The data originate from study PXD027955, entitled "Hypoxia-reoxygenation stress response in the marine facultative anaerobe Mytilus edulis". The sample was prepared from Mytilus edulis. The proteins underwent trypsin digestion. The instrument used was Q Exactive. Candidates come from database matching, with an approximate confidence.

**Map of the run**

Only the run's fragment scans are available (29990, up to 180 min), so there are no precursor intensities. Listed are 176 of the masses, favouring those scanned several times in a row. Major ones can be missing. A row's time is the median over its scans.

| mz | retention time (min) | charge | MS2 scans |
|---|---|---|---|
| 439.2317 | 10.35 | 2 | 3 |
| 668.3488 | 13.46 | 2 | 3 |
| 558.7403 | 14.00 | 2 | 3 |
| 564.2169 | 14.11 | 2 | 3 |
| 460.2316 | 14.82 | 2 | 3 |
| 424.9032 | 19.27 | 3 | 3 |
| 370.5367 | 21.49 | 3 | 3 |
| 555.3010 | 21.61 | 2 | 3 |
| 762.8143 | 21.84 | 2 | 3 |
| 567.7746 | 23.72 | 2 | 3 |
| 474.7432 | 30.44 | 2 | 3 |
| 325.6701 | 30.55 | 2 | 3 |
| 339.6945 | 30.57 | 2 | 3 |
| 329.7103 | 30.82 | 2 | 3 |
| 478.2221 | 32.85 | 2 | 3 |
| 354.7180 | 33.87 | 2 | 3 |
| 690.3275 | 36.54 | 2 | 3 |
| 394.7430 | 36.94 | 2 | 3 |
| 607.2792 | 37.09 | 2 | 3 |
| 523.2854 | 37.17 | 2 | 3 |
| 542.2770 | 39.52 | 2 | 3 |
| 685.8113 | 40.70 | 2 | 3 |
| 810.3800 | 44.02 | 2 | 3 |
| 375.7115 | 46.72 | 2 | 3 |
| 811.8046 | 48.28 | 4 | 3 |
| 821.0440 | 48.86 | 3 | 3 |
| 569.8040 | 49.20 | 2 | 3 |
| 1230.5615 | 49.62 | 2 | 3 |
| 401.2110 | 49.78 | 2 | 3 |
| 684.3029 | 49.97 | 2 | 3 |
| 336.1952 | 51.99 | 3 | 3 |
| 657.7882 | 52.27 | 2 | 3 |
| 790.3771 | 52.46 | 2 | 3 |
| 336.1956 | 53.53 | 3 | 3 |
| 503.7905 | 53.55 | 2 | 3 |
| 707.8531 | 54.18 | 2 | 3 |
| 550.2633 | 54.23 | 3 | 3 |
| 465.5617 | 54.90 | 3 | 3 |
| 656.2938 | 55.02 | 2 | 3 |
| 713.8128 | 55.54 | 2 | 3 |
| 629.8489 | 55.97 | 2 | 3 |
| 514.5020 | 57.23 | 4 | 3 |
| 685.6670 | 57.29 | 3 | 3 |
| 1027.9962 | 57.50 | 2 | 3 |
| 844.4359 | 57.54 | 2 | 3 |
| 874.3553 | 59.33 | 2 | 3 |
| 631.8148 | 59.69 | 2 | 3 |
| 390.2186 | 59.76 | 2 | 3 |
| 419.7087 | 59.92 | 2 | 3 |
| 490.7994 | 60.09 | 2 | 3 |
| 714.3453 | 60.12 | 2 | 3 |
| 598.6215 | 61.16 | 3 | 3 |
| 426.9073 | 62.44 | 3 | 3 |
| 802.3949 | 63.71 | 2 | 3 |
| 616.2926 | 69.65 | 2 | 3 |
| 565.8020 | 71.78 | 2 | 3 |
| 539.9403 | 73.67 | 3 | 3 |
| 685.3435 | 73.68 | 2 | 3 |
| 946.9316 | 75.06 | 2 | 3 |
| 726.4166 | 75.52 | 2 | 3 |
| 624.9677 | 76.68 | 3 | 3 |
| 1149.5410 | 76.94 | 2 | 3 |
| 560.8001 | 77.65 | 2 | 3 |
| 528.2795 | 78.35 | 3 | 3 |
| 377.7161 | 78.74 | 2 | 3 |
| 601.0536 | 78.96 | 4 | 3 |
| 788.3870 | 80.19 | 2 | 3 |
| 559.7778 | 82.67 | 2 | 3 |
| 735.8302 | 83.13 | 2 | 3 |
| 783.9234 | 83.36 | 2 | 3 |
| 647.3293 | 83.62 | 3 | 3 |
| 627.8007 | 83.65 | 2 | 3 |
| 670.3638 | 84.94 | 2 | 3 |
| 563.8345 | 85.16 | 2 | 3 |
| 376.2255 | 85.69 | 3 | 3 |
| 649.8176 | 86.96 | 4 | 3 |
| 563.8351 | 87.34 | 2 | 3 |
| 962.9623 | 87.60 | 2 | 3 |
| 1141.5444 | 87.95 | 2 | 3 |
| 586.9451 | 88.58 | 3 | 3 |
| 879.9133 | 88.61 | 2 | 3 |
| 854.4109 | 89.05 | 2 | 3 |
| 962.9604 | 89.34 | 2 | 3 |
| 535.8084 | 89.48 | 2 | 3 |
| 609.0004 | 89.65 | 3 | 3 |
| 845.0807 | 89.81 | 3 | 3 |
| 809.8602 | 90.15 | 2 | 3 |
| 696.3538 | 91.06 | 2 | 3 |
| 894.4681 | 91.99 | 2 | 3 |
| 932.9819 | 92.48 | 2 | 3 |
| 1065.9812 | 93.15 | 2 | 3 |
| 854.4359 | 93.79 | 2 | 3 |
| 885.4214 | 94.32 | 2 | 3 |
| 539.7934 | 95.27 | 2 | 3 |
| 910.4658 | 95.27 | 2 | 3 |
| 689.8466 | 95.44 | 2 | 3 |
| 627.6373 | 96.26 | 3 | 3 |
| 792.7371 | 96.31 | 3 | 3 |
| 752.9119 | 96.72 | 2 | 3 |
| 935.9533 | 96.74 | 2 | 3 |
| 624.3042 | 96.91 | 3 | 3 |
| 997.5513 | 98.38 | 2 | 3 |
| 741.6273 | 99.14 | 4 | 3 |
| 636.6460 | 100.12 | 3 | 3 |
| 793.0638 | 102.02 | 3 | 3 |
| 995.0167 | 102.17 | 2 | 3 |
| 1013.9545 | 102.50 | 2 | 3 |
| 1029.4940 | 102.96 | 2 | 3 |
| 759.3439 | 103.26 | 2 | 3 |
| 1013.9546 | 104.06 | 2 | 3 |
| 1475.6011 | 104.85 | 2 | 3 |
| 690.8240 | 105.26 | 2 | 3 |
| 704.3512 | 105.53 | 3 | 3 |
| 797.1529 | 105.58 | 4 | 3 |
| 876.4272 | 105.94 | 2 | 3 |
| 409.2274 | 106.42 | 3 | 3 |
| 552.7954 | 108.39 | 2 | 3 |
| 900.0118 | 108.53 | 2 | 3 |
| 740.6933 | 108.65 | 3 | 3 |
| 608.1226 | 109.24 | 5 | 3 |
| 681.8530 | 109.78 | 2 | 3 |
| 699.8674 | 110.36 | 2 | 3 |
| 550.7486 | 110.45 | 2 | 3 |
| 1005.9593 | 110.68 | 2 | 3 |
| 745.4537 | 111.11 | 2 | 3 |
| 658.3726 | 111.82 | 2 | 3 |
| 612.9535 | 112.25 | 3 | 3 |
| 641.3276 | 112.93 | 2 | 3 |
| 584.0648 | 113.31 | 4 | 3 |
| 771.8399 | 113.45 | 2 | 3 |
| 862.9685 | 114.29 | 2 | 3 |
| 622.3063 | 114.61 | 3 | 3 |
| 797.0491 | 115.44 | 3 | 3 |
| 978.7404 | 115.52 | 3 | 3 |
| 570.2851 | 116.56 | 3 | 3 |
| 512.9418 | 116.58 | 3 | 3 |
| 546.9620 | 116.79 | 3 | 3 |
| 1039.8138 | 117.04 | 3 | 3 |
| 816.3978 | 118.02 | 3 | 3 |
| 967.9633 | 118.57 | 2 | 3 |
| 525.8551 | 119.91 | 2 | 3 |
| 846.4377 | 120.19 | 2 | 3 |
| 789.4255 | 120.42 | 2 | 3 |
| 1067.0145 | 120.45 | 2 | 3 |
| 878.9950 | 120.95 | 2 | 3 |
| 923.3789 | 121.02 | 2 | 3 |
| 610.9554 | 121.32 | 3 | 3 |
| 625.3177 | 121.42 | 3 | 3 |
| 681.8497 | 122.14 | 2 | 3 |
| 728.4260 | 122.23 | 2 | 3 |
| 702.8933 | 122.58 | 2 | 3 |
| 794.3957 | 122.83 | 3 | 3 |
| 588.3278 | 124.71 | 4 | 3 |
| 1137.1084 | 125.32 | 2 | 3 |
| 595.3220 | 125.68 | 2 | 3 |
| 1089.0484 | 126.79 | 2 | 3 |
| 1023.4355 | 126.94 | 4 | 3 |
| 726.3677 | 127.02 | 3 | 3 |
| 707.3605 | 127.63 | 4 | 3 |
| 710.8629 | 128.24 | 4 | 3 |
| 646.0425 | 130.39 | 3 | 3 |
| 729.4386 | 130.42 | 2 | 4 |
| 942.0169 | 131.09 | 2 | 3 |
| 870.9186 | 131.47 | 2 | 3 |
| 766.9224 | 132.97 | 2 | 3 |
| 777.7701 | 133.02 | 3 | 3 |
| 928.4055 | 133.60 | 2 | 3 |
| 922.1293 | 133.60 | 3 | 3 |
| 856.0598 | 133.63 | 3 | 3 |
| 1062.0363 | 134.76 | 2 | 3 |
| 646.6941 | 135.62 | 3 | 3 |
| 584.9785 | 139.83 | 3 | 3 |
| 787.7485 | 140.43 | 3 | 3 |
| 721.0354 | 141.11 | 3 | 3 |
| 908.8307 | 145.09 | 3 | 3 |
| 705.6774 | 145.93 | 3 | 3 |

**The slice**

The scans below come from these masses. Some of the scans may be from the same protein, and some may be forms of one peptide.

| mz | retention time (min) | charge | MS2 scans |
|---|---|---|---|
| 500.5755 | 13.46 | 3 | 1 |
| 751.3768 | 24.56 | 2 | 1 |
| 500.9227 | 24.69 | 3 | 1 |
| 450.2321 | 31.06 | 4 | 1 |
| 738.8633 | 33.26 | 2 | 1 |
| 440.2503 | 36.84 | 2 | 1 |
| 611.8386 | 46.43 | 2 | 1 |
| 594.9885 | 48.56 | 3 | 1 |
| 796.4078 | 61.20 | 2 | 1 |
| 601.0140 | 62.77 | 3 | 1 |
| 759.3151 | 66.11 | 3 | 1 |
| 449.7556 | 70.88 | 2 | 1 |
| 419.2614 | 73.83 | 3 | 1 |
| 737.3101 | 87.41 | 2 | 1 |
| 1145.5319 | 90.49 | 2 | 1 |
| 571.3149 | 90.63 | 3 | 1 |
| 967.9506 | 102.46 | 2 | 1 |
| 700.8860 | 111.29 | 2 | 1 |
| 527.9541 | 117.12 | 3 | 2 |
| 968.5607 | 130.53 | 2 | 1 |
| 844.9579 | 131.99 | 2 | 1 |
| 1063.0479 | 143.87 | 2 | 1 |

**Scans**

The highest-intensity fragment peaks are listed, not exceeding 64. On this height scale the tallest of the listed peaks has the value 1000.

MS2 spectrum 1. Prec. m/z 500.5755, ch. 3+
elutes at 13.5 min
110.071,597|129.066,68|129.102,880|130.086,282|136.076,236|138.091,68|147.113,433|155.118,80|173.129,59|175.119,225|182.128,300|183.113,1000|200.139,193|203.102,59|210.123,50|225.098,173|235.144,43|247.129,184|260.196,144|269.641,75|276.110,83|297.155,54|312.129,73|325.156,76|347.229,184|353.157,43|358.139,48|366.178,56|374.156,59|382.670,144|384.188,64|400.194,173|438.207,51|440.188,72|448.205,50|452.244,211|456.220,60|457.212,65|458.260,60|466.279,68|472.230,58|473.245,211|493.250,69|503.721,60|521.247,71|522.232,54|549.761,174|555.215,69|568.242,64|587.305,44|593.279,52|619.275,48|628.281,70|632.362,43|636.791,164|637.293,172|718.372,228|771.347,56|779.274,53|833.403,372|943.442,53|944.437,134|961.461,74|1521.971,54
Best hit: QVSSHQDGGQESLK
Match confidence: 0.99
Protein: GOLGA2 (MEDL_26726, A0A8S3RVI3)
Fragment ions: 129.10 = y1-H2O+; 110.07 = immonium H; 147.11 = y1+; 833.40 = y8+; 130.09 = y1-NH3+; 718.37 = y7+; 200.14 = a2+; 347.23 = y3+; 549.76 = y10++; 225.10 = internal-SH; 637.29 = y12++ M+1; 636.79 = y12++; 260.20 = y2+; 382.67 = b7-H2O++; 944.44 = y9-NH3+; 325.16 = b6-H2O++; 961.46 = y9+; 312.13 = internal-SSH; 440.19 = b9-NH3++; 521.25 = b5-H2O+; 628.28 = y12-NH3++; 568.24 = b11-H2O++; 384.19 = b4-H2O+; 458.26 = y4-H2O+; 503.72 = b10-H2O++; 472.23 = y9-H2O++; 297.16 = b3-H2O+; 522.23 = b5-NH3+; 943.44 = y9-H2O+; 593.28 = y11++; 210.12 = b2-H2O+; 358.14 = internal-QDGG; 587.31 = y5-NH3+; 353.16 = internal-SHQ

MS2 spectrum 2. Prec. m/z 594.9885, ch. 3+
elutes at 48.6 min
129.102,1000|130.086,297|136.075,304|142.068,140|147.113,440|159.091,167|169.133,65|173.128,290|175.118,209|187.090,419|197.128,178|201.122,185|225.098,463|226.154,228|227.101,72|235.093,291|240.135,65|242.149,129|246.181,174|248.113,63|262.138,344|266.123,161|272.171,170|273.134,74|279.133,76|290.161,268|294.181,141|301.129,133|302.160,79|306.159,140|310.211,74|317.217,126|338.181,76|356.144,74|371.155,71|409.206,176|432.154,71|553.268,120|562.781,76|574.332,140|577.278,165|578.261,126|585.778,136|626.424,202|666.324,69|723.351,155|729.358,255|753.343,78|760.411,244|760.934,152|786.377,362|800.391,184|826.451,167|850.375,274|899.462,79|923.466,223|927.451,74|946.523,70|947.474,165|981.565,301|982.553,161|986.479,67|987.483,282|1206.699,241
Best hit: MMGEKPKPEEPVLAVK
Match confidence: 0.99
Protein: ATP-dependent (S)-NAD(P)H-hydrate dehydratase (MEDL_22262, A0A8S3RT37)
Fragment ions: 129.10 = y1-H2O+; 147.11 = y1+; 981.57 = y9+; 130.09 = y1-NH3+; 235.09 = a2+; 1206.70 = y11+; 626.42 = y6+; 246.18 = y2+; 826.45 = y15++; 760.93 = y14++; 317.22 = y3+; 899.46 = b8+; 310.21 = internal-PVL; 356.14 = internal-PEE

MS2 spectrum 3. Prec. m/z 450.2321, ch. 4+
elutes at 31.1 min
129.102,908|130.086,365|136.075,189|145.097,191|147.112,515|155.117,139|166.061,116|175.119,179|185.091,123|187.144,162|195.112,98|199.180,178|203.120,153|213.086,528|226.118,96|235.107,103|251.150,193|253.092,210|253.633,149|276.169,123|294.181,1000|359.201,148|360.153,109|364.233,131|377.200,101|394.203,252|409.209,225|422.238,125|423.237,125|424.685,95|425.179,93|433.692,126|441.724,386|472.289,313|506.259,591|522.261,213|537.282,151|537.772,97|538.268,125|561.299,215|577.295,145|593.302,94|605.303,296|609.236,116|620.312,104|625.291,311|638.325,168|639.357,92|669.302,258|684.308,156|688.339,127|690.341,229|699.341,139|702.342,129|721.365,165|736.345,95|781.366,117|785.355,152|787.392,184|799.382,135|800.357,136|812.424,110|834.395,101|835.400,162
Best hit: IIHDNQNKEQAPDFK at M+1
Match confidence: 0.99
Protein: Constitutive coactivator of PPAR-gamma-like protein 1,Constitutive coactivator of PPAR-gamma-like protein 2 (MEDL_65602, A0A8S3VKE3)
Fragment ions: 294.18 = y2+; 129.10 = y1-H2O+; 506.26 = y4+; 147.11 = y1+; 130.09 = y1-NH3+; 409.21 = y3+; 199.18 = a2+; 721.37 = b6+; 835.40 = b7+; 253.63 = y4++; 577.30 = y5+; 364.23 = b3+; 538.27 = b9-H2O++ M+1; 276.17 = y2-H2O+; 360.15 = internal-PDF; 834.40 = y7+; 537.77 = b9-H2O++; 593.30 = b5+

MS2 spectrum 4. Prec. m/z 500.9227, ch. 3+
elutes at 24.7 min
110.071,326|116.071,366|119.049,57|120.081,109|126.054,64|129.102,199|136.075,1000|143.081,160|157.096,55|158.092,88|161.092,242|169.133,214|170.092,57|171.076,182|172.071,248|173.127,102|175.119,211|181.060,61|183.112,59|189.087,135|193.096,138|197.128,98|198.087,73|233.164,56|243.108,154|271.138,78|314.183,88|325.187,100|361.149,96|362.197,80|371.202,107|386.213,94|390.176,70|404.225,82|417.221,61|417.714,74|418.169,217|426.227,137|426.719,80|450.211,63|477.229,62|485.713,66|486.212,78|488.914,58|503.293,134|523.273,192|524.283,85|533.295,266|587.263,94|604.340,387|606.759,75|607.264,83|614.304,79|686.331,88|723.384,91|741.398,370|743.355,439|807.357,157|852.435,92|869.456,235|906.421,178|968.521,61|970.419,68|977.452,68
Best hit: QSGYPVQHTVQTR
Match confidence: 0.99
Protein: Constitutive coactivator of PPAR-gamma-like protein 1,Constitutive coactivator of PPAR-gamma-like protein 2 (MEDL_65602, A0A8S3VKE3)
Fragment ions: 136.08 = immonium Y; 604.34 = y5+; 741.40 = y6+; 110.07 = immonium H; 533.30 = y9++; 869.46 = y7+; 418.17 = b4-H2O+; 169.13 = internal-PV-CO; 175.12 = y1+; 426.23 = y7-H2O++; 503.29 = y4+; 371.20 = y6++; 325.19 = internal-PVQ; 197.13 = internal-PV; 386.21 = y3-H2O+; 852.44 = y7-NH3+; 723.38 = y6-H2O+; 158.09 = y1-NH3+; 524.28 = y9-H2O++; 404.23 = y3+; 362.20 = y6-H2O++; 426.72 = y7-NH3++; 198.09 = b2-H2O+; 968.52 = y8+

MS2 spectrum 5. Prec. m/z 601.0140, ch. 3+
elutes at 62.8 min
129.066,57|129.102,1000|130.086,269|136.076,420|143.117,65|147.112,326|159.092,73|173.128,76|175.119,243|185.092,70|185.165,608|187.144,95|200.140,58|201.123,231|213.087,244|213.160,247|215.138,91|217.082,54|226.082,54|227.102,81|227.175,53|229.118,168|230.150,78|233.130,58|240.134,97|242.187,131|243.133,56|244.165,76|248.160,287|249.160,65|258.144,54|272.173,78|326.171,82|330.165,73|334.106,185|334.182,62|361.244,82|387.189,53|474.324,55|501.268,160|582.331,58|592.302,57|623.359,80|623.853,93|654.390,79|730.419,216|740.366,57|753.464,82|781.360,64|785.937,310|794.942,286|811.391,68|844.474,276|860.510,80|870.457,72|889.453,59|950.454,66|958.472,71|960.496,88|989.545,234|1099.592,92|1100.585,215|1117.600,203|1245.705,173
Best hit: IVETLKQEKEELLTK
Match confidence: 0.99
Protein: GOLGA2 (MEDL_26726, A0A8S3RVI3)
Fragment ions: 129.10 = y1-H2O+; 185.17 = a2+; 147.11 = y1+; 785.94 = y13-H2O++; 248.16 = y2+; 794.94 = y13++; 844.47 = y14++; 130.09 = y1-NH3+; 213.16 = b2+; 989.55 = y8+; 201.12 = internal-VE-CO; 730.42 = y12++; 1100.59 = y9-NH3+; 1117.60 = y9+; 1245.71 = y10+; 229.12 = internal-VE; 242.19 = internal-LK; 240.13 = internal-EK-H2O; 187.14 = internal-TL-CO; 1099.59 = y9-H2O+; 215.14 = internal-TL; 361.24 = y3+; 623.36 = y10++; 860.51 = y7+; 230.15 = y2-H2O+; 330.17 = internal-VET; 243.13 = internal-EL; 474.32 = y4+; 258.14 = internal-EK; 387.19 = internal-EKE; 227.18 = internal-LL

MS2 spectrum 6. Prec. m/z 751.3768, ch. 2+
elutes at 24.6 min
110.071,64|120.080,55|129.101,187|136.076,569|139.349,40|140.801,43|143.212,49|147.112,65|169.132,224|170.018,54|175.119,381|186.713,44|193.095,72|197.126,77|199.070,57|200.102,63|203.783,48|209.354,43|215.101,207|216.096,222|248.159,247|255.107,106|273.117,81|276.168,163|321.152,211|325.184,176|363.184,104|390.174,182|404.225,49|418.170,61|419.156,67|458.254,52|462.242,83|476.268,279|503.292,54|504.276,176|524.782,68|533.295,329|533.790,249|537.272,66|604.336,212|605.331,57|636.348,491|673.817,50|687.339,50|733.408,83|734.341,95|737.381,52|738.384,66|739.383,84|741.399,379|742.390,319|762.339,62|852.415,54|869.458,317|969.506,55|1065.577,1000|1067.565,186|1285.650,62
Best hit: QSGYPVQHTVQTR at M+1
Match confidence: 0.90
Protein: Constitutive coactivator of PPAR-gamma-like protein 1,Constitutive coactivator of PPAR-gamma-like protein 2 (MEDL_65602, A0A8S3VKE3)
Fragment ions: 1065.58 = y9+; 136.08 = immonium Y; 175.12 = y1+; 741.40 = y6+; 533.30 = y9++; 869.46 = y7+; 169.13 = internal-PV-CO; 216.10 = b2+; 604.34 = y5+; 325.18 = internal-PVQ; 276.17 = y2+; 255.11 = b3-H2O+; 462.24 = internal-PVQH; 273.12 = b3+; 197.13 = internal-PV; 524.78 = y9-NH3++; 419.16 = b4-NH3+; 110.07 = immonium H; 1285.65 = y11+; 418.17 = b4-H2O+; 199.07 = b2-NH3+; 503.29 = y4+; 852.42 = y7-NH3+; 404.23 = y3+

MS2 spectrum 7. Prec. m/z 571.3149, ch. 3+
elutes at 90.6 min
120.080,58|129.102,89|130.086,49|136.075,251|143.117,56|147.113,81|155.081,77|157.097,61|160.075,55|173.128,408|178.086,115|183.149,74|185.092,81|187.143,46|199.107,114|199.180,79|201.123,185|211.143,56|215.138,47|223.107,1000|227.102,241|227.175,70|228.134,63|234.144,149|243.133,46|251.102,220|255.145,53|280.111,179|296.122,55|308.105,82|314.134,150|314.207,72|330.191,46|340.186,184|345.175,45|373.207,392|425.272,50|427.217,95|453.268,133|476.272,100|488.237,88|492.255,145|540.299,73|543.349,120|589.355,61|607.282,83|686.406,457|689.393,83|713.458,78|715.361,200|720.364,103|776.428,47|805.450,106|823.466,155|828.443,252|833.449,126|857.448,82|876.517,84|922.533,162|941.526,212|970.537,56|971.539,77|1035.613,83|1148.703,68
Best hit: SYSPELIVHPILESK
Match confidence: 0.99
Protein: ATP-dependent (S)-NAD(P)H-hydrate dehydratase (MEDL_22262, A0A8S3RT37)
Fragment ions: 223.11 = a2+; 686.41 = y6+; 136.08 = immonium Y; 251.10 = b2+; 340.19 = internal-PEL; 922.53 = y8+; 823.47 = y7+; 314.13 = internal-SPE; 234.14 = y2+; 453.27 = internal-PELI; 805.45 = y7-H2O+; 476.27 = y4+; 427.22 = internal-SPEL; 129.10 = y1-H2O+; 689.39 = internal-PELIVH; 1035.61 = y9+; 147.11 = y1+; 540.30 = internal-PILES; 1148.70 = y10+; 589.36 = y5+; 296.12 = internal-SPE-H2O; 130.09 = y1-NH3+; 345.18 = y3-H2O+
Probable co-eluting peptide: SIILNLDPEK (2+, m/z 571.33): 201.12 = b2+; 314.21 = b3+; 373.21 = y3+; 488.24 = y4+; 715.36 = y6+; 828.44 = y7+; 941.53 = y8+

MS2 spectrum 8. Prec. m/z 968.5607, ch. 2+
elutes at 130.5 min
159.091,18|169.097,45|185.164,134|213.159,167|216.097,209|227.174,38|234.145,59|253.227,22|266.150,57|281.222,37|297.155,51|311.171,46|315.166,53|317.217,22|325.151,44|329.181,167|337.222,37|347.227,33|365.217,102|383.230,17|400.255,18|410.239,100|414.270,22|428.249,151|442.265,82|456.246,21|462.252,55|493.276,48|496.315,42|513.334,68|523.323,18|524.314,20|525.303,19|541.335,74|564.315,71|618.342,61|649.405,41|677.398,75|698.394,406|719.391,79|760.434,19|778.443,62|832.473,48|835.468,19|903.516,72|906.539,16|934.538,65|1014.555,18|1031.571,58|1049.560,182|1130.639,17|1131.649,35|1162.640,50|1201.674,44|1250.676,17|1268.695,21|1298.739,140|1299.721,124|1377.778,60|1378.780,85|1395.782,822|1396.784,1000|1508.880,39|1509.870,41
Best hit: LVSQLPPAVQALTGVDLSK
Match confidence: 0.99
Protein: FLOT (MEDL_48705, A0A8S3TR37)
Fragment ions: 1396.78 = y14+ M+1; 1395.78 = y14+; 698.39 = y14++; 216.10 = internal-SQ; 213.16 = b2+; 329.18 = internal-SQL; 428.25 = b4+; 1298.74 = y13+; 185.16 = a2+; 365.22 = internal-PPAV; 410.24 = b4-H2O+; 1378.78 = y14-H2O+ M+1; 719.39 = y7+; 541.34 = b5+; 903.52 = y9+; 564.32 = internal-PPAVQA; 513.33 = a5+; 618.34 = y6+; 1377.78 = y14-H2O+; 234.15 = y2+; 1031.57 = y10+; 266.15 = internal-PPA; 462.25 = y4+; 315.17 = internal-VSQ; 297.16 = internal-VSQ-H2O; 832.47 = y8+; 493.28 = internal-PPAVQ; 311.17 = internal-SQL-H2O; 169.10 = internal-PA; 1201.67 = y12+; 1508.88 = y15+; 347.23 = y3+; 1014.56 = y10-NH3+; 523.32 = b5-H2O+; 400.26 = a4+; 1130.64 = y11+

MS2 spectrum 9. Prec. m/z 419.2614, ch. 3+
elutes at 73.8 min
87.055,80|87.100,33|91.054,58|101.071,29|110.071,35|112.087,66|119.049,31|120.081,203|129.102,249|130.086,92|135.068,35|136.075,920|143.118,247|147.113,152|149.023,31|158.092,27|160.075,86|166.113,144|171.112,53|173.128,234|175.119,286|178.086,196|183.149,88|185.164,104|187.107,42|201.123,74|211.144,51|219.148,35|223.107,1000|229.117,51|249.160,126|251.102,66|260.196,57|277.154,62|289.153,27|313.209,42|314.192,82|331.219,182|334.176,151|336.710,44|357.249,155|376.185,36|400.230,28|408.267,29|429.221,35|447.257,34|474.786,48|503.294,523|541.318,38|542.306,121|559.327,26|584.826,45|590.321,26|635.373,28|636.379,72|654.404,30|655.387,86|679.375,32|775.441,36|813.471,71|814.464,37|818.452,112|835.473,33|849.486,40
Best hit: LVTKDDILPIK at M+1
Match confidence: 0.75
Next best: none of these (0.25)
Protein: PEX6 (MEDL_39077, A0A8S3T2F9), if the peptide is right
Fragment ions: 129.10 = y1-H2O+; 357.25 = y3+; 147.11 = y1+; 185.16 = a2+; 130.09 = y1-NH3+; 813.47 = y7+; 260.20 = y2+

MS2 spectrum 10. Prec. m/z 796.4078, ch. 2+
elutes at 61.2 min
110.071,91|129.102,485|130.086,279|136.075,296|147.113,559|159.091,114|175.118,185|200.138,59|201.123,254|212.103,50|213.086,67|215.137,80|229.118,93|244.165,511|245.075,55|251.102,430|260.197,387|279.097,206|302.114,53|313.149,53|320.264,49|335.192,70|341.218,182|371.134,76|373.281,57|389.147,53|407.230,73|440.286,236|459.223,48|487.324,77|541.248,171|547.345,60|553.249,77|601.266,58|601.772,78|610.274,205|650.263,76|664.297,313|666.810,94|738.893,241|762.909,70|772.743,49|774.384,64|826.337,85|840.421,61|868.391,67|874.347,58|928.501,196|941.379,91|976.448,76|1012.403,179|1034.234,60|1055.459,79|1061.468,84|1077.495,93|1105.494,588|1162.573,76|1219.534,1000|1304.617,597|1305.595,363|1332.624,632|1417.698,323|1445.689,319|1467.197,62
Best hit: DYTQRPNTENLLK
Match confidence: 0.99
Protein: non-specific serine/threonine protein kinase (MEDL_68172, A0A8S3VGS3)
Fragment ions: 1219.53 = b10+; 1332.62 = b11+; 1304.62 = a11+; 1105.49 = b9+; 147.11 = y1+; 129.10 = y1-H2O+; 251.10 = a2+; 260.20 = y2+; 1417.70 = a12+; 1445.69 = b12+; 136.08 = immonium Y; 130.09 = y1-NH3+; 738.89 = y12++; 279.10 = b2+; 610.27 = b10++; 928.50 = y8+; 341.22 = internal-NLL; 666.81 = b11++; 1077.50 = a9+; 601.77 = b10-H2O++ M+1; 487.32 = y4+; 553.25 = b9++; 976.45 = b8+; 407.23 = y7-H2O++; 601.27 = b10-H2O++; 373.28 = y3+; 313.15 = internal-PNT; 212.10 = internal-PN

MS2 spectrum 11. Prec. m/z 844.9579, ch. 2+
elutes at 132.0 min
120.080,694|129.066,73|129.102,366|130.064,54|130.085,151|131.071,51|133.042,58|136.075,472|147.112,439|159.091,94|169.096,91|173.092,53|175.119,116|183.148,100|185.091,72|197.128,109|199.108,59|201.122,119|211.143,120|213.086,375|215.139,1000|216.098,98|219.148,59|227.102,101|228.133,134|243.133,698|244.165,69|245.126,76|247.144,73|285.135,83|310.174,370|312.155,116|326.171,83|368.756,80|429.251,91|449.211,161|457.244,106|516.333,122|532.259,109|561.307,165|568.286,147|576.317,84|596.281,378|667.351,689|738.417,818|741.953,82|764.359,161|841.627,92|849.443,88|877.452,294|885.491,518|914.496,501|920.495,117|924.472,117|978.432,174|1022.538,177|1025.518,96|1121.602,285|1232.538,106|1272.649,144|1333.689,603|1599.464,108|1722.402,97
Best hit: ELLPDVHFPAIFYK
Match confidence: 0.99
Protein: Eukaryotic translation initiation factor 4E type 3-A,Eukaryotic translation initiation factor 4E type 3,Eukaryotic translation initiation factor 4E type 3-B (MEDL_7321, A0A8S3Q9E3)
Fragment ions: 215.14 = a2+; 738.42 = y6+; 243.13 = b2+; 120.08 = immonium F; 667.35 = y11++; 1333.69 = y11+; 885.49 = y7+; 136.08 = immonium Y; 147.11 = y1+; 596.28 = internal-PDVHF; 213.09 = internal-PD; 310.17 = y2+; 129.10 = y1-H2O+; 1121.60 = y9+; 1022.54 = y8+; 561.31 = y9++; 449.21 = internal-PDVH; 130.09 = y1-NH3+; 211.14 = internal-LP; 312.16 = internal-PDV; 457.24 = y3+; 183.15 = internal-LP-CO; 169.10 = internal-PA; 429.25 = internal-FPAI; 326.17 = internal-LPD; 285.14 = internal-HF; 245.13 = internal-FP; 185.09 = internal-PD-CO

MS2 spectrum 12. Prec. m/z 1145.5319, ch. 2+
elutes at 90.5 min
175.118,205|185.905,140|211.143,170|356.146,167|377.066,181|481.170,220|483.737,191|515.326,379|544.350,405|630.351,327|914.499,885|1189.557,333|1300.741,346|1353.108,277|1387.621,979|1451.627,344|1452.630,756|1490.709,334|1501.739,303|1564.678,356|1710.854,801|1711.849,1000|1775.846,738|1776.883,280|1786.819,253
Best hit: ANNNTPLIDM(+15.99)C(+57.02)DGQVDQVLR at M+1
Match confidence: 0.55
Next best: ANNN(+0.98)TPLIDM(+15.99)C(+57.02)DGQVDQVLR (0.15); AN(+0.98)NNTPLIDM(+15.99)C(+57.02)DGQVDQVLR (0.10); ANN(+0.98)NTPLIDM(+15.99)C(+57.02)DGQVDQVLR (0.10)
Protein: Constitutive coactivator of PPAR-gamma-like protein 1,Constitutive coactivator of PPAR-gamma-like protein 2 (MEDL_65602, A0A8S3VKE3)
Fragment ions (best match): 1387.62 = y12-CH4SO+; 914.50 = y8+; 1452.63 = y12+ M+1; 515.33 = y4+; 1451.63 = y12+; 1189.56 = y10+; 630.35 = y5+; 175.12 = y1+

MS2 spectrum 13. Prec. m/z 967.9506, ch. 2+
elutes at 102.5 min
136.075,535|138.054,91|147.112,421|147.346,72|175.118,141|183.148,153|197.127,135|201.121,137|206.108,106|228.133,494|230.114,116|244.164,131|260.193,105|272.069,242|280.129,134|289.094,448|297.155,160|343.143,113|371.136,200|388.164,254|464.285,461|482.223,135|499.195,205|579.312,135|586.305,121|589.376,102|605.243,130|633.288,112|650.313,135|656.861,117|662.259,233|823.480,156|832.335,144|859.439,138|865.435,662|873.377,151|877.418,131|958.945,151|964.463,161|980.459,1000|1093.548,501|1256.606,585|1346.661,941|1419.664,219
Best hit: QC(+57.02)VQYYLN(+0.98)GTQDGFLK
Match confidence: 0.99
Protein: Constitutive coactivator of PPAR-gamma-like protein 1,Constitutive coactivator of PPAR-gamma-like protein 2 (MEDL_65602, A0A8S3VKE3)
Fragment ions: 980.46 = y9+; 865.44 = y8+; 1256.61 = y11+; 136.08 = immonium Y; 1093.55 = y10+; 228.13 = internal-VQ; 464.29 = y4+; 289.09 = b2+; 147.11 = y1+; 388.16 = b3+; 272.07 = b2-NH3+; 662.26 = b5-NH3+; 1419.66 = y12+; 499.20 = b4-NH3+; 371.14 = b3-NH3+; 958.95 = prec-H2O++; 482.22 = y9-NH3++; 579.31 = y5+; 230.11 = internal-TQ; 260.19 = y2+

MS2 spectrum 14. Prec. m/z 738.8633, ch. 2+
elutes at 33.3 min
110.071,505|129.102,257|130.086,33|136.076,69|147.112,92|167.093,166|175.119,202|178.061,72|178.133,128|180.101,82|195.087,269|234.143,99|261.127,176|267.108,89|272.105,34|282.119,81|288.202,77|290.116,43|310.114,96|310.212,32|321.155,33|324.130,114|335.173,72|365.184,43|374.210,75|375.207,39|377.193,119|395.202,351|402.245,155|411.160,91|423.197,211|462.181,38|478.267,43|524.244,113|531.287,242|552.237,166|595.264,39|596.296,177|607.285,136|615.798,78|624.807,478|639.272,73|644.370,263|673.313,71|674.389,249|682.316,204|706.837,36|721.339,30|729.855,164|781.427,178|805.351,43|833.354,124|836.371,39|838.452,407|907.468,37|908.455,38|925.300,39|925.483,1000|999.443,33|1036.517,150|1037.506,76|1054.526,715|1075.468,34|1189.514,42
Best hit: LDGHESGHIENIR
Match confidence: 0.99
Protein: PH-4 (MEDL_52365, A0A8S3U984)
Fragment ions: 925.48 = y8+; 1054.53 = y9+; 110.07 = immonium H; 624.81 = y11++; 838.45 = y7+; 395.20 = a4+; 195.09 = internal-GH; 644.37 = y5+; 531.29 = y4+; 423.20 = b4+; 682.32 = y12++; 175.12 = y1+; 781.43 = y6+; 596.30 = y10++; 167.09 = internal-GH-CO; 552.24 = b5+; 729.86 = prec-H2O++; 402.25 = y3+; 1036.52 = y9-H2O+; 833.35 = b8+; 324.13 = internal-GHE; 524.24 = a5+; 310.11 = internal-DGH; 411.16 = internal-GHES; 267.11 = internal-HE; 282.12 = internal-SGH; 615.80 = y11-H2O++; 288.20 = y2+; 1037.51 = y9-NH3+; 639.27 = b6+; 673.31 = y12-H2O++; 1189.51 = b11+; 595.26 = b11++; 908.46 = y8-NH3+; 907.47 = y8-H2O+; 1075.47 = b10+

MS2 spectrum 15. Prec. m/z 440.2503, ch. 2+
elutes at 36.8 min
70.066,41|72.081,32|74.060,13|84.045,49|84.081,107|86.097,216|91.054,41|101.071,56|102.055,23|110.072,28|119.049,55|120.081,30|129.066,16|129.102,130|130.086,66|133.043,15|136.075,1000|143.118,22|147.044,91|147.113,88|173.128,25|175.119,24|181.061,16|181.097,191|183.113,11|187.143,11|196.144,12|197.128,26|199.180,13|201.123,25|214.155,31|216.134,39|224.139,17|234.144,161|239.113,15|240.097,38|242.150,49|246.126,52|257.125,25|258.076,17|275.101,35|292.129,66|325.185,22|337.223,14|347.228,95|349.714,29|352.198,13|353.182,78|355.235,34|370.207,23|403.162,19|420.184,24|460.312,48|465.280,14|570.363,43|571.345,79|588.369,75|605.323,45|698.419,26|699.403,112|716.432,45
Best hit: YQQLLSK
Match confidence: 0.99
Protein: PH-4 (MEDL_52365, A0A8S3U984)
Fragment ions: 136.08 = immonium Y; 86.10 = immonium L/I; 234.14 = y2+; 129.10 = y1-H2O+; 699.40 = y6-NH3+; 84.08 = immonium K-NH3; 347.23 = y3+; 147.11 = y1+; 571.35 = y5-NH3+; 588.37 = y5+; 130.09 = y1-NH3+; 292.13 = b2+; 101.07 = immonium Q; 84.05 = immonium Q-NH3; 242.15 = internal-QL; 460.31 = y4+; 716.43 = y6+; 570.36 = y5-H2O+; 216.13 = y2-H2O+; 275.10 = b2-NH3+; 355.24 = internal-QLL; 214.16 = internal-QL-CO; 349.71 = y6-H2O++; 698.42 = y6-H2O+; 201.12 = internal-LS; 257.13 = internal-QQ; 173.13 = internal-LS-CO; 420.18 = b3+; 370.21 = internal-QQL; 403.16 = b3-NH3+; 183.11 = internal-LS-H2O

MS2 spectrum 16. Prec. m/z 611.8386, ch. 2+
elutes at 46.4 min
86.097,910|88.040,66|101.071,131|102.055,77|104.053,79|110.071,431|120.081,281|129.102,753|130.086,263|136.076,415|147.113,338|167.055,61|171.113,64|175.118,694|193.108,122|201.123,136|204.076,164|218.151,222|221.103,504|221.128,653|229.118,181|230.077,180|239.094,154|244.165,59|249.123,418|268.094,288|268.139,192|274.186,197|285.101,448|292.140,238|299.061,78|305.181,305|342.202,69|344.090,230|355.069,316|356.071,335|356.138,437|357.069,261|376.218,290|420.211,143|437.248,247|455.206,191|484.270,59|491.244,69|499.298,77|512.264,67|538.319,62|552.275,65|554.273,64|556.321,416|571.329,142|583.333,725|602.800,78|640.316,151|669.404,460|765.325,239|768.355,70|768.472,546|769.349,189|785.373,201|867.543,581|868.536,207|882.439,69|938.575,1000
Best hit: M(+15.99)HAVVLGPGLGR
Match confidence: 0.99
Protein: ATP-dependent (S)-NAD(P)H-hydrate dehydratase (MEDL_22262, A0A8S3RT37)
Fragment ions: 938.58 = y10+; 86.10 = immonium L/I; 175.12 = y1+; 867.54 = y9+; 768.47 = y8+; 221.10 = b2-CH4SO+; 669.40 = y7+; 285.10 = b2+; 356.14 = b3+; 110.07 = immonium H; 556.32 = y6+; 292.14 = b3-CH4SO+; 455.21 = b4+; 104.05 = immonium M; 499.30 = y5+; 554.27 = b5+; 538.32 = y11++

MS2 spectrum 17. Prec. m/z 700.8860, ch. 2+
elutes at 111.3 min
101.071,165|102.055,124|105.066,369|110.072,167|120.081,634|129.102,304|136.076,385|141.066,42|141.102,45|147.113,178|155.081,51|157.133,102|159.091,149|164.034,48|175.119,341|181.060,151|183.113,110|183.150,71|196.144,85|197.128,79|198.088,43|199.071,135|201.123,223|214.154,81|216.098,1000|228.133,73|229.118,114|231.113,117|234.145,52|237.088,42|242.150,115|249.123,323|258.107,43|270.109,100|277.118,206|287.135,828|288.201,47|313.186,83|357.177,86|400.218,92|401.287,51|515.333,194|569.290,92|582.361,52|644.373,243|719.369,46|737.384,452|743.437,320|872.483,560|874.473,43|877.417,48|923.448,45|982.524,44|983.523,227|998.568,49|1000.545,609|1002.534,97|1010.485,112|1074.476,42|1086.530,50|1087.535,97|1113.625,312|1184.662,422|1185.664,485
Best hit: SQALQEVENLLR at M+1
Match confidence: 0.99
Protein: STK31 (MEDL_12345, A0A8S3QPQ5)
Fragment ions: 216.10 = b2+; 287.14 = b3+; 1000.55 = y8+; 872.48 = y7+; 1185.66 = y10+ M+1; 1184.66 = y10+; 175.12 = y1+; 743.44 = y6+; 1113.63 = y9+; 644.37 = y5+; 983.52 = y8-NH3+; 201.12 = internal-EV-CO; 515.33 = y4+; 101.07 = immonium Q; 199.07 = b2-NH3+; 102.06 = immonium E; 242.15 = internal-LQ; 229.12 = internal-EV; 270.11 = b3-NH3+; 400.22 = b4+; 357.18 = internal-QEV; 313.19 = internal-QAL; 214.15 = internal-LQ-CO; 228.13 = internal-NL; 401.29 = y3+; 288.20 = y2+; 982.52 = y8-H2O+; 258.11 = internal-QE; 198.09 = b2-H2O+

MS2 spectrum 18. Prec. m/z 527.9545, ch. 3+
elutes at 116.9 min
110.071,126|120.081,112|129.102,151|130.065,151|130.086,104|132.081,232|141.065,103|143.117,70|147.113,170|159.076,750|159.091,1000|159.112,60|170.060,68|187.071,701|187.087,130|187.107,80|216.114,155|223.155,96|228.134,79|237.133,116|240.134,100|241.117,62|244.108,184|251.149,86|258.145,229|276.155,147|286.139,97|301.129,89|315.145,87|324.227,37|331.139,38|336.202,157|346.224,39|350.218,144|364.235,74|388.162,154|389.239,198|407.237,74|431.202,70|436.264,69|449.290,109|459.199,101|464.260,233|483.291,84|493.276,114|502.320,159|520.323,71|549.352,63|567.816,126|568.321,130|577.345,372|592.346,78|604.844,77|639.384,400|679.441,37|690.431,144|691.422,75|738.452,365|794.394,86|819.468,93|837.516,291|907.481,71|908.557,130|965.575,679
Best hit: no reliable match
Some peaks fit a peptide that may have been co-isolated: DAVSGWGAVVHIIEK (3+, m/z 527.62): 147.11 = y1+; 187.07 = b2+; 276.16 = y2+; 286.14 = b3+; 389.24 = y3+; 502.32 = y4+; 639.38 = y5+; 738.45 = y6+; 837.52 = y7+; 908.56 = y8+; 965.58 = y9+

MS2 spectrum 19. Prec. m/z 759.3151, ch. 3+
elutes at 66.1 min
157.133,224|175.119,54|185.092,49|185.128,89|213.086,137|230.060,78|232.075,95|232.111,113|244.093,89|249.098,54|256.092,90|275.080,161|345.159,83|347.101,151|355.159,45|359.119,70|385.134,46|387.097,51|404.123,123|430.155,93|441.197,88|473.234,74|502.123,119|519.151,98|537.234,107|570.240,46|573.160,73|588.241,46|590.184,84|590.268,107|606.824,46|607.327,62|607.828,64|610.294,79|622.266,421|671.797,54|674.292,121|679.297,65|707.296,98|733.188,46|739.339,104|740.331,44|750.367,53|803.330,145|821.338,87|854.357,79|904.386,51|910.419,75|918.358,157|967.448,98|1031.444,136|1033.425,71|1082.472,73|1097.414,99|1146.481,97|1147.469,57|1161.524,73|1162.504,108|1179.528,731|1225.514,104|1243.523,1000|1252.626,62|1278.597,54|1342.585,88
Best hit: unknown

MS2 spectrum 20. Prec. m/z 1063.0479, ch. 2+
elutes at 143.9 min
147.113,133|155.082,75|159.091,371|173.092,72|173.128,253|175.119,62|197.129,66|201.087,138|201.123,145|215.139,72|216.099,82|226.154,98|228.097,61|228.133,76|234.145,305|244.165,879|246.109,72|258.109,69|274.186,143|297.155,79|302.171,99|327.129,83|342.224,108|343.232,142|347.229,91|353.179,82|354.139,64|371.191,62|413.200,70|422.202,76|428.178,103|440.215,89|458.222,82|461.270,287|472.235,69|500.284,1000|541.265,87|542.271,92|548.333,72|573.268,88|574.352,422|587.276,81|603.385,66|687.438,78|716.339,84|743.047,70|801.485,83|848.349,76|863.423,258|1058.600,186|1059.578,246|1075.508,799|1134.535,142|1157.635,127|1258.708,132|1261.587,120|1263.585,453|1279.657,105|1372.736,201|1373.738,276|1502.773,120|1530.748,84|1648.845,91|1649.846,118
Best hit: SLTSSFENTVEQNILNLSK at M+1
Match confidence: 0.90
Next best: SLTSSFEN(+0.98)TVEQNILNLSK (0.05)
Protein: STK31 (MEDL_12345, A0A8S3QPQ5)
Fragment ions (best match): 574.35 = y5+; 234.15 = y2+; 461.27 = y4+; 1373.74 = y12+ M+1; 173.13 = a2+; 1372.74 = y12+; 1058.60 = y9+; 201.12 = b2+; 147.11 = y1+; 1258.71 = y11+; 1157.64 = y10+; 1649.85 = y14+ M+1; 302.17 = b3+; 347.23 = y3+; 1648.85 = y14+; 801.49 = y7+; 458.22 = b5-H2O+; 687.44 = y6+; 371.19 = b4-H2O+

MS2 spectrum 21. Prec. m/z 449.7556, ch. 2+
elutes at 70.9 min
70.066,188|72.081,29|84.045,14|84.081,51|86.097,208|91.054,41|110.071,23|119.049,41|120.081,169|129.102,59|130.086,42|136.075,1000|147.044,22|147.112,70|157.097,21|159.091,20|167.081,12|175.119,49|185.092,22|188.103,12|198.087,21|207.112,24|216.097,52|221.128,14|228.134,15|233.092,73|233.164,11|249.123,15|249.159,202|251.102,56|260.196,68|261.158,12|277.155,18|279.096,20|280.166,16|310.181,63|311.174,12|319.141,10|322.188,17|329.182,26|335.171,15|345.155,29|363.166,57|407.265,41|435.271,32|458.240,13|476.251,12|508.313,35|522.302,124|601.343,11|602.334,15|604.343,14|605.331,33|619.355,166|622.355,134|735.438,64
Best hit: YLNTFLK
Match confidence: 0.98
Protein: PH-4 (MEDL_52365, A0A8S3U984)
Fragment ions: 136.08 = immonium Y; 86.10 = immonium L/I; 249.16 = a2+; 120.08 = immonium F; 622.36 = y5+; 147.11 = y1+; 260.20 = y2+; 735.44 = y6+; 129.10 = y1-H2O+; 363.17 = internal-NTF; 216.10 = internal-NT; 84.08 = immonium K-NH3; 130.09 = y1-NH3+; 407.27 = y3+; 508.31 = y4+; 605.33 = y5-NH3+; 345.16 = internal-NTF-H2O; 329.18 = internal-LNT; 198.09 = internal-NT-H2O; 277.16 = b2+; 228.13 = internal-LN; 249.12 = internal-TF; 604.34 = y5-H2O+; 221.13 = internal-TF-CO; 311.17 = internal-LNT-H2O; 261.16 = internal-FL; 476.25 = internal-LNTF; 188.10 = internal-NT-CO; 233.16 = internal-FL-CO

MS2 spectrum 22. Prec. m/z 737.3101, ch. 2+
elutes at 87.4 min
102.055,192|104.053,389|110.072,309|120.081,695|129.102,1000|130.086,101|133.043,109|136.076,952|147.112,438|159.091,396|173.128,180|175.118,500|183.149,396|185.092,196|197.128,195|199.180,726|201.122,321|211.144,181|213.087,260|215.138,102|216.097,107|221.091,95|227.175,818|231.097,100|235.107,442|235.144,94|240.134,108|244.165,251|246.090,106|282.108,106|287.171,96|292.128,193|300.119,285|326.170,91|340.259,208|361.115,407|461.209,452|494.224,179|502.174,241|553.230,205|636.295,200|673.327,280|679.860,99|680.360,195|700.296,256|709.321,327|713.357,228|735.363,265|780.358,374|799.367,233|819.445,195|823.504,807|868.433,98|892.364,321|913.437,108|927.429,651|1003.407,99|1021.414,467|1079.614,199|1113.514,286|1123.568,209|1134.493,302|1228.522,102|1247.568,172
Best hit: MNDWFASQSMEK
Match confidence: 0.99
Protein: Constitutive coactivator of PPAR-gamma-like protein 1,Constitutive coactivator of PPAR-gamma-like protein 2 (MEDL_65602, A0A8S3VKE3)
Fragment ions: 129.10 = y1-H2O+; 120.08 = immonium F; 927.43 = y8+; 147.11 = y1+; 361.12 = b3+; 159.09 = immonium W; 104.05 = immonium M; 780.36 = y7+; 709.32 = y6+; 1113.51 = y9+; 102.06 = immonium E; 494.22 = y4+; 246.09 = b2+; 1228.52 = y10+; 130.09 = y1-NH3+

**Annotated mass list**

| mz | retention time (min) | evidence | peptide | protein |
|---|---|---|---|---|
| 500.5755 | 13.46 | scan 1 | QVSSHQDGGQESLK | GOLGA2 (A0A8S3RVI3) |
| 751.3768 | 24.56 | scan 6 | QSGYPVQHTVQTR at M+1 | Constitutive coactivator of PPAR-gamma-like protein 1,Constitutive coactivator of PPAR-gamma-like protein 2 (A0A8S3VKE3) |
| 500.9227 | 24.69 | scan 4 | QSGYPVQHTVQTR | Constitutive coactivator of PPAR-gamma-like protein 1,Constitutive coactivator of PPAR-gamma-like protein 2 (A0A8S3VKE3) |
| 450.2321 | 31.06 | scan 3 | IIHDNQNKEQAPDFK at M+1 | Constitutive coactivator of PPAR-gamma-like protein 1,Constitutive coactivator of PPAR-gamma-like protein 2 (A0A8S3VKE3) |
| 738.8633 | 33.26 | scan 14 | LDGHESGHIENIR | PH-4 (A0A8S3U984) |
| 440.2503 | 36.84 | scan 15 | YQQLLSK | PH-4 (A0A8S3U984) |
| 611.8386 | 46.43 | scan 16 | M(+15.99)HAVVLGPGLGR | ATP-dependent (S)-NAD(P)H-hydrate dehydratase (A0A8S3RT37) |
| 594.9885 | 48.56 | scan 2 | MMGEKPKPEEPVLAVK | ATP-dependent (S)-NAD(P)H-hydrate dehydratase (A0A8S3RT37) |
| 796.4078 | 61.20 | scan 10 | DYTQRPNTENLLK | non-specific serine/threonine protein kinase (A0A8S3VGS3) |
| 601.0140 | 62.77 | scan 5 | IVETLKQEKEELLTK | GOLGA2 (A0A8S3RVI3) |
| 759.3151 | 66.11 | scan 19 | not assigned | - |
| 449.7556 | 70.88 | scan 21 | YLNTFLK | PH-4 (A0A8S3U984) |
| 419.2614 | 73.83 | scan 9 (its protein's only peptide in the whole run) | LVTKDDILPIK at M+1 (uncertain) | PEX6 (A0A8S3T2F9), if the peptide is right (rests on one peptide) |
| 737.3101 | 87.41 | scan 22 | MNDWFASQSMEK | Constitutive coactivator of PPAR-gamma-like protein 1,Constitutive coactivator of PPAR-gamma-like protein 2 (A0A8S3VKE3) |
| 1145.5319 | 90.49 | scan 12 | ANNNTPLIDM(+15.99)C(+57.02)DGQVDQVLR at M+1 (uncertain) | Constitutive coactivator of PPAR-gamma-like protein 1,Constitutive coactivator of PPAR-gamma-like protein 2 (A0A8S3VKE3) |
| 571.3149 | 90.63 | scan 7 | SYSPELIVHPILESK | ATP-dependent (S)-NAD(P)H-hydrate dehydratase (A0A8S3RT37) |
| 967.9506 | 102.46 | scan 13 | QC(+57.02)VQYYLN(+0.98)GTQDGFLK | Constitutive coactivator of PPAR-gamma-like protein 1,Constitutive coactivator of PPAR-gamma-like protein 2 (A0A8S3VKE3) |
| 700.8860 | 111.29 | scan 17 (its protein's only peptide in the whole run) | SQALQEVENLLR at M+1 | STK31 (A0A8S3QPQ5) (rests on one peptide) |
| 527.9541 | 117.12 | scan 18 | not assigned | - |
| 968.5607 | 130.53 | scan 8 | LVSQLPPAVQALTGVDLSK | FLOT (A0A8S3TR37) |
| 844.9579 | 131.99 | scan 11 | ELLPDVHFPAIFYK | Eukaryotic translation initiation factor 4E type 3-A,Eukaryotic translation initiation factor 4E type 3,Eukaryotic translation initiation factor 4E type 3-B (A0A8S3Q9E3) |
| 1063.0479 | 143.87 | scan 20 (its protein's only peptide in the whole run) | SLTSSFENTVEQNILNLSK at M+1 | STK31 (A0A8S3QPQ5) (rests on one peptide) |

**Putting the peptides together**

- Scans 1 and 5: 2 peptides of GOLGA2 (MEDL_26726, A0A8S3RVI3). These scans cover residues 313-341 of its 979 residues.
- Scans 2, 7 and 16: 3 peptides of ATP-dependent (S)-NAD(P)H-hydrate dehydratase (MEDL_22262, A0A8S3RT37). These scans cover residues 104-118, 131-142 and 204-219 of its 338 residues.
- Scans 3, 4, 6, 12, 13 and 22: 5 peptides of Constitutive coactivator of PPAR-gamma-like protein 1,Constitutive coactivator of PPAR-gamma-like protein 2 (MEDL_65602, A0A8S3VKE3). These scans cover residues 105-116, 312-327, 340-352, 528-542 and 739-758 of its 1119 residues.
- Scans 14, 15 and 21: 3 peptides of PH-4 (MEDL_52365, A0A8S3U984). These scans cover residues 50-62, 184-190 and 377-383 of its 393 residues.
- Scans 17 and 20: 2 peptides of STK31 (MEDL_12345, A0A8S3QPQ5). These scans cover residues 632-643 and 683-701 of its 1301 residues.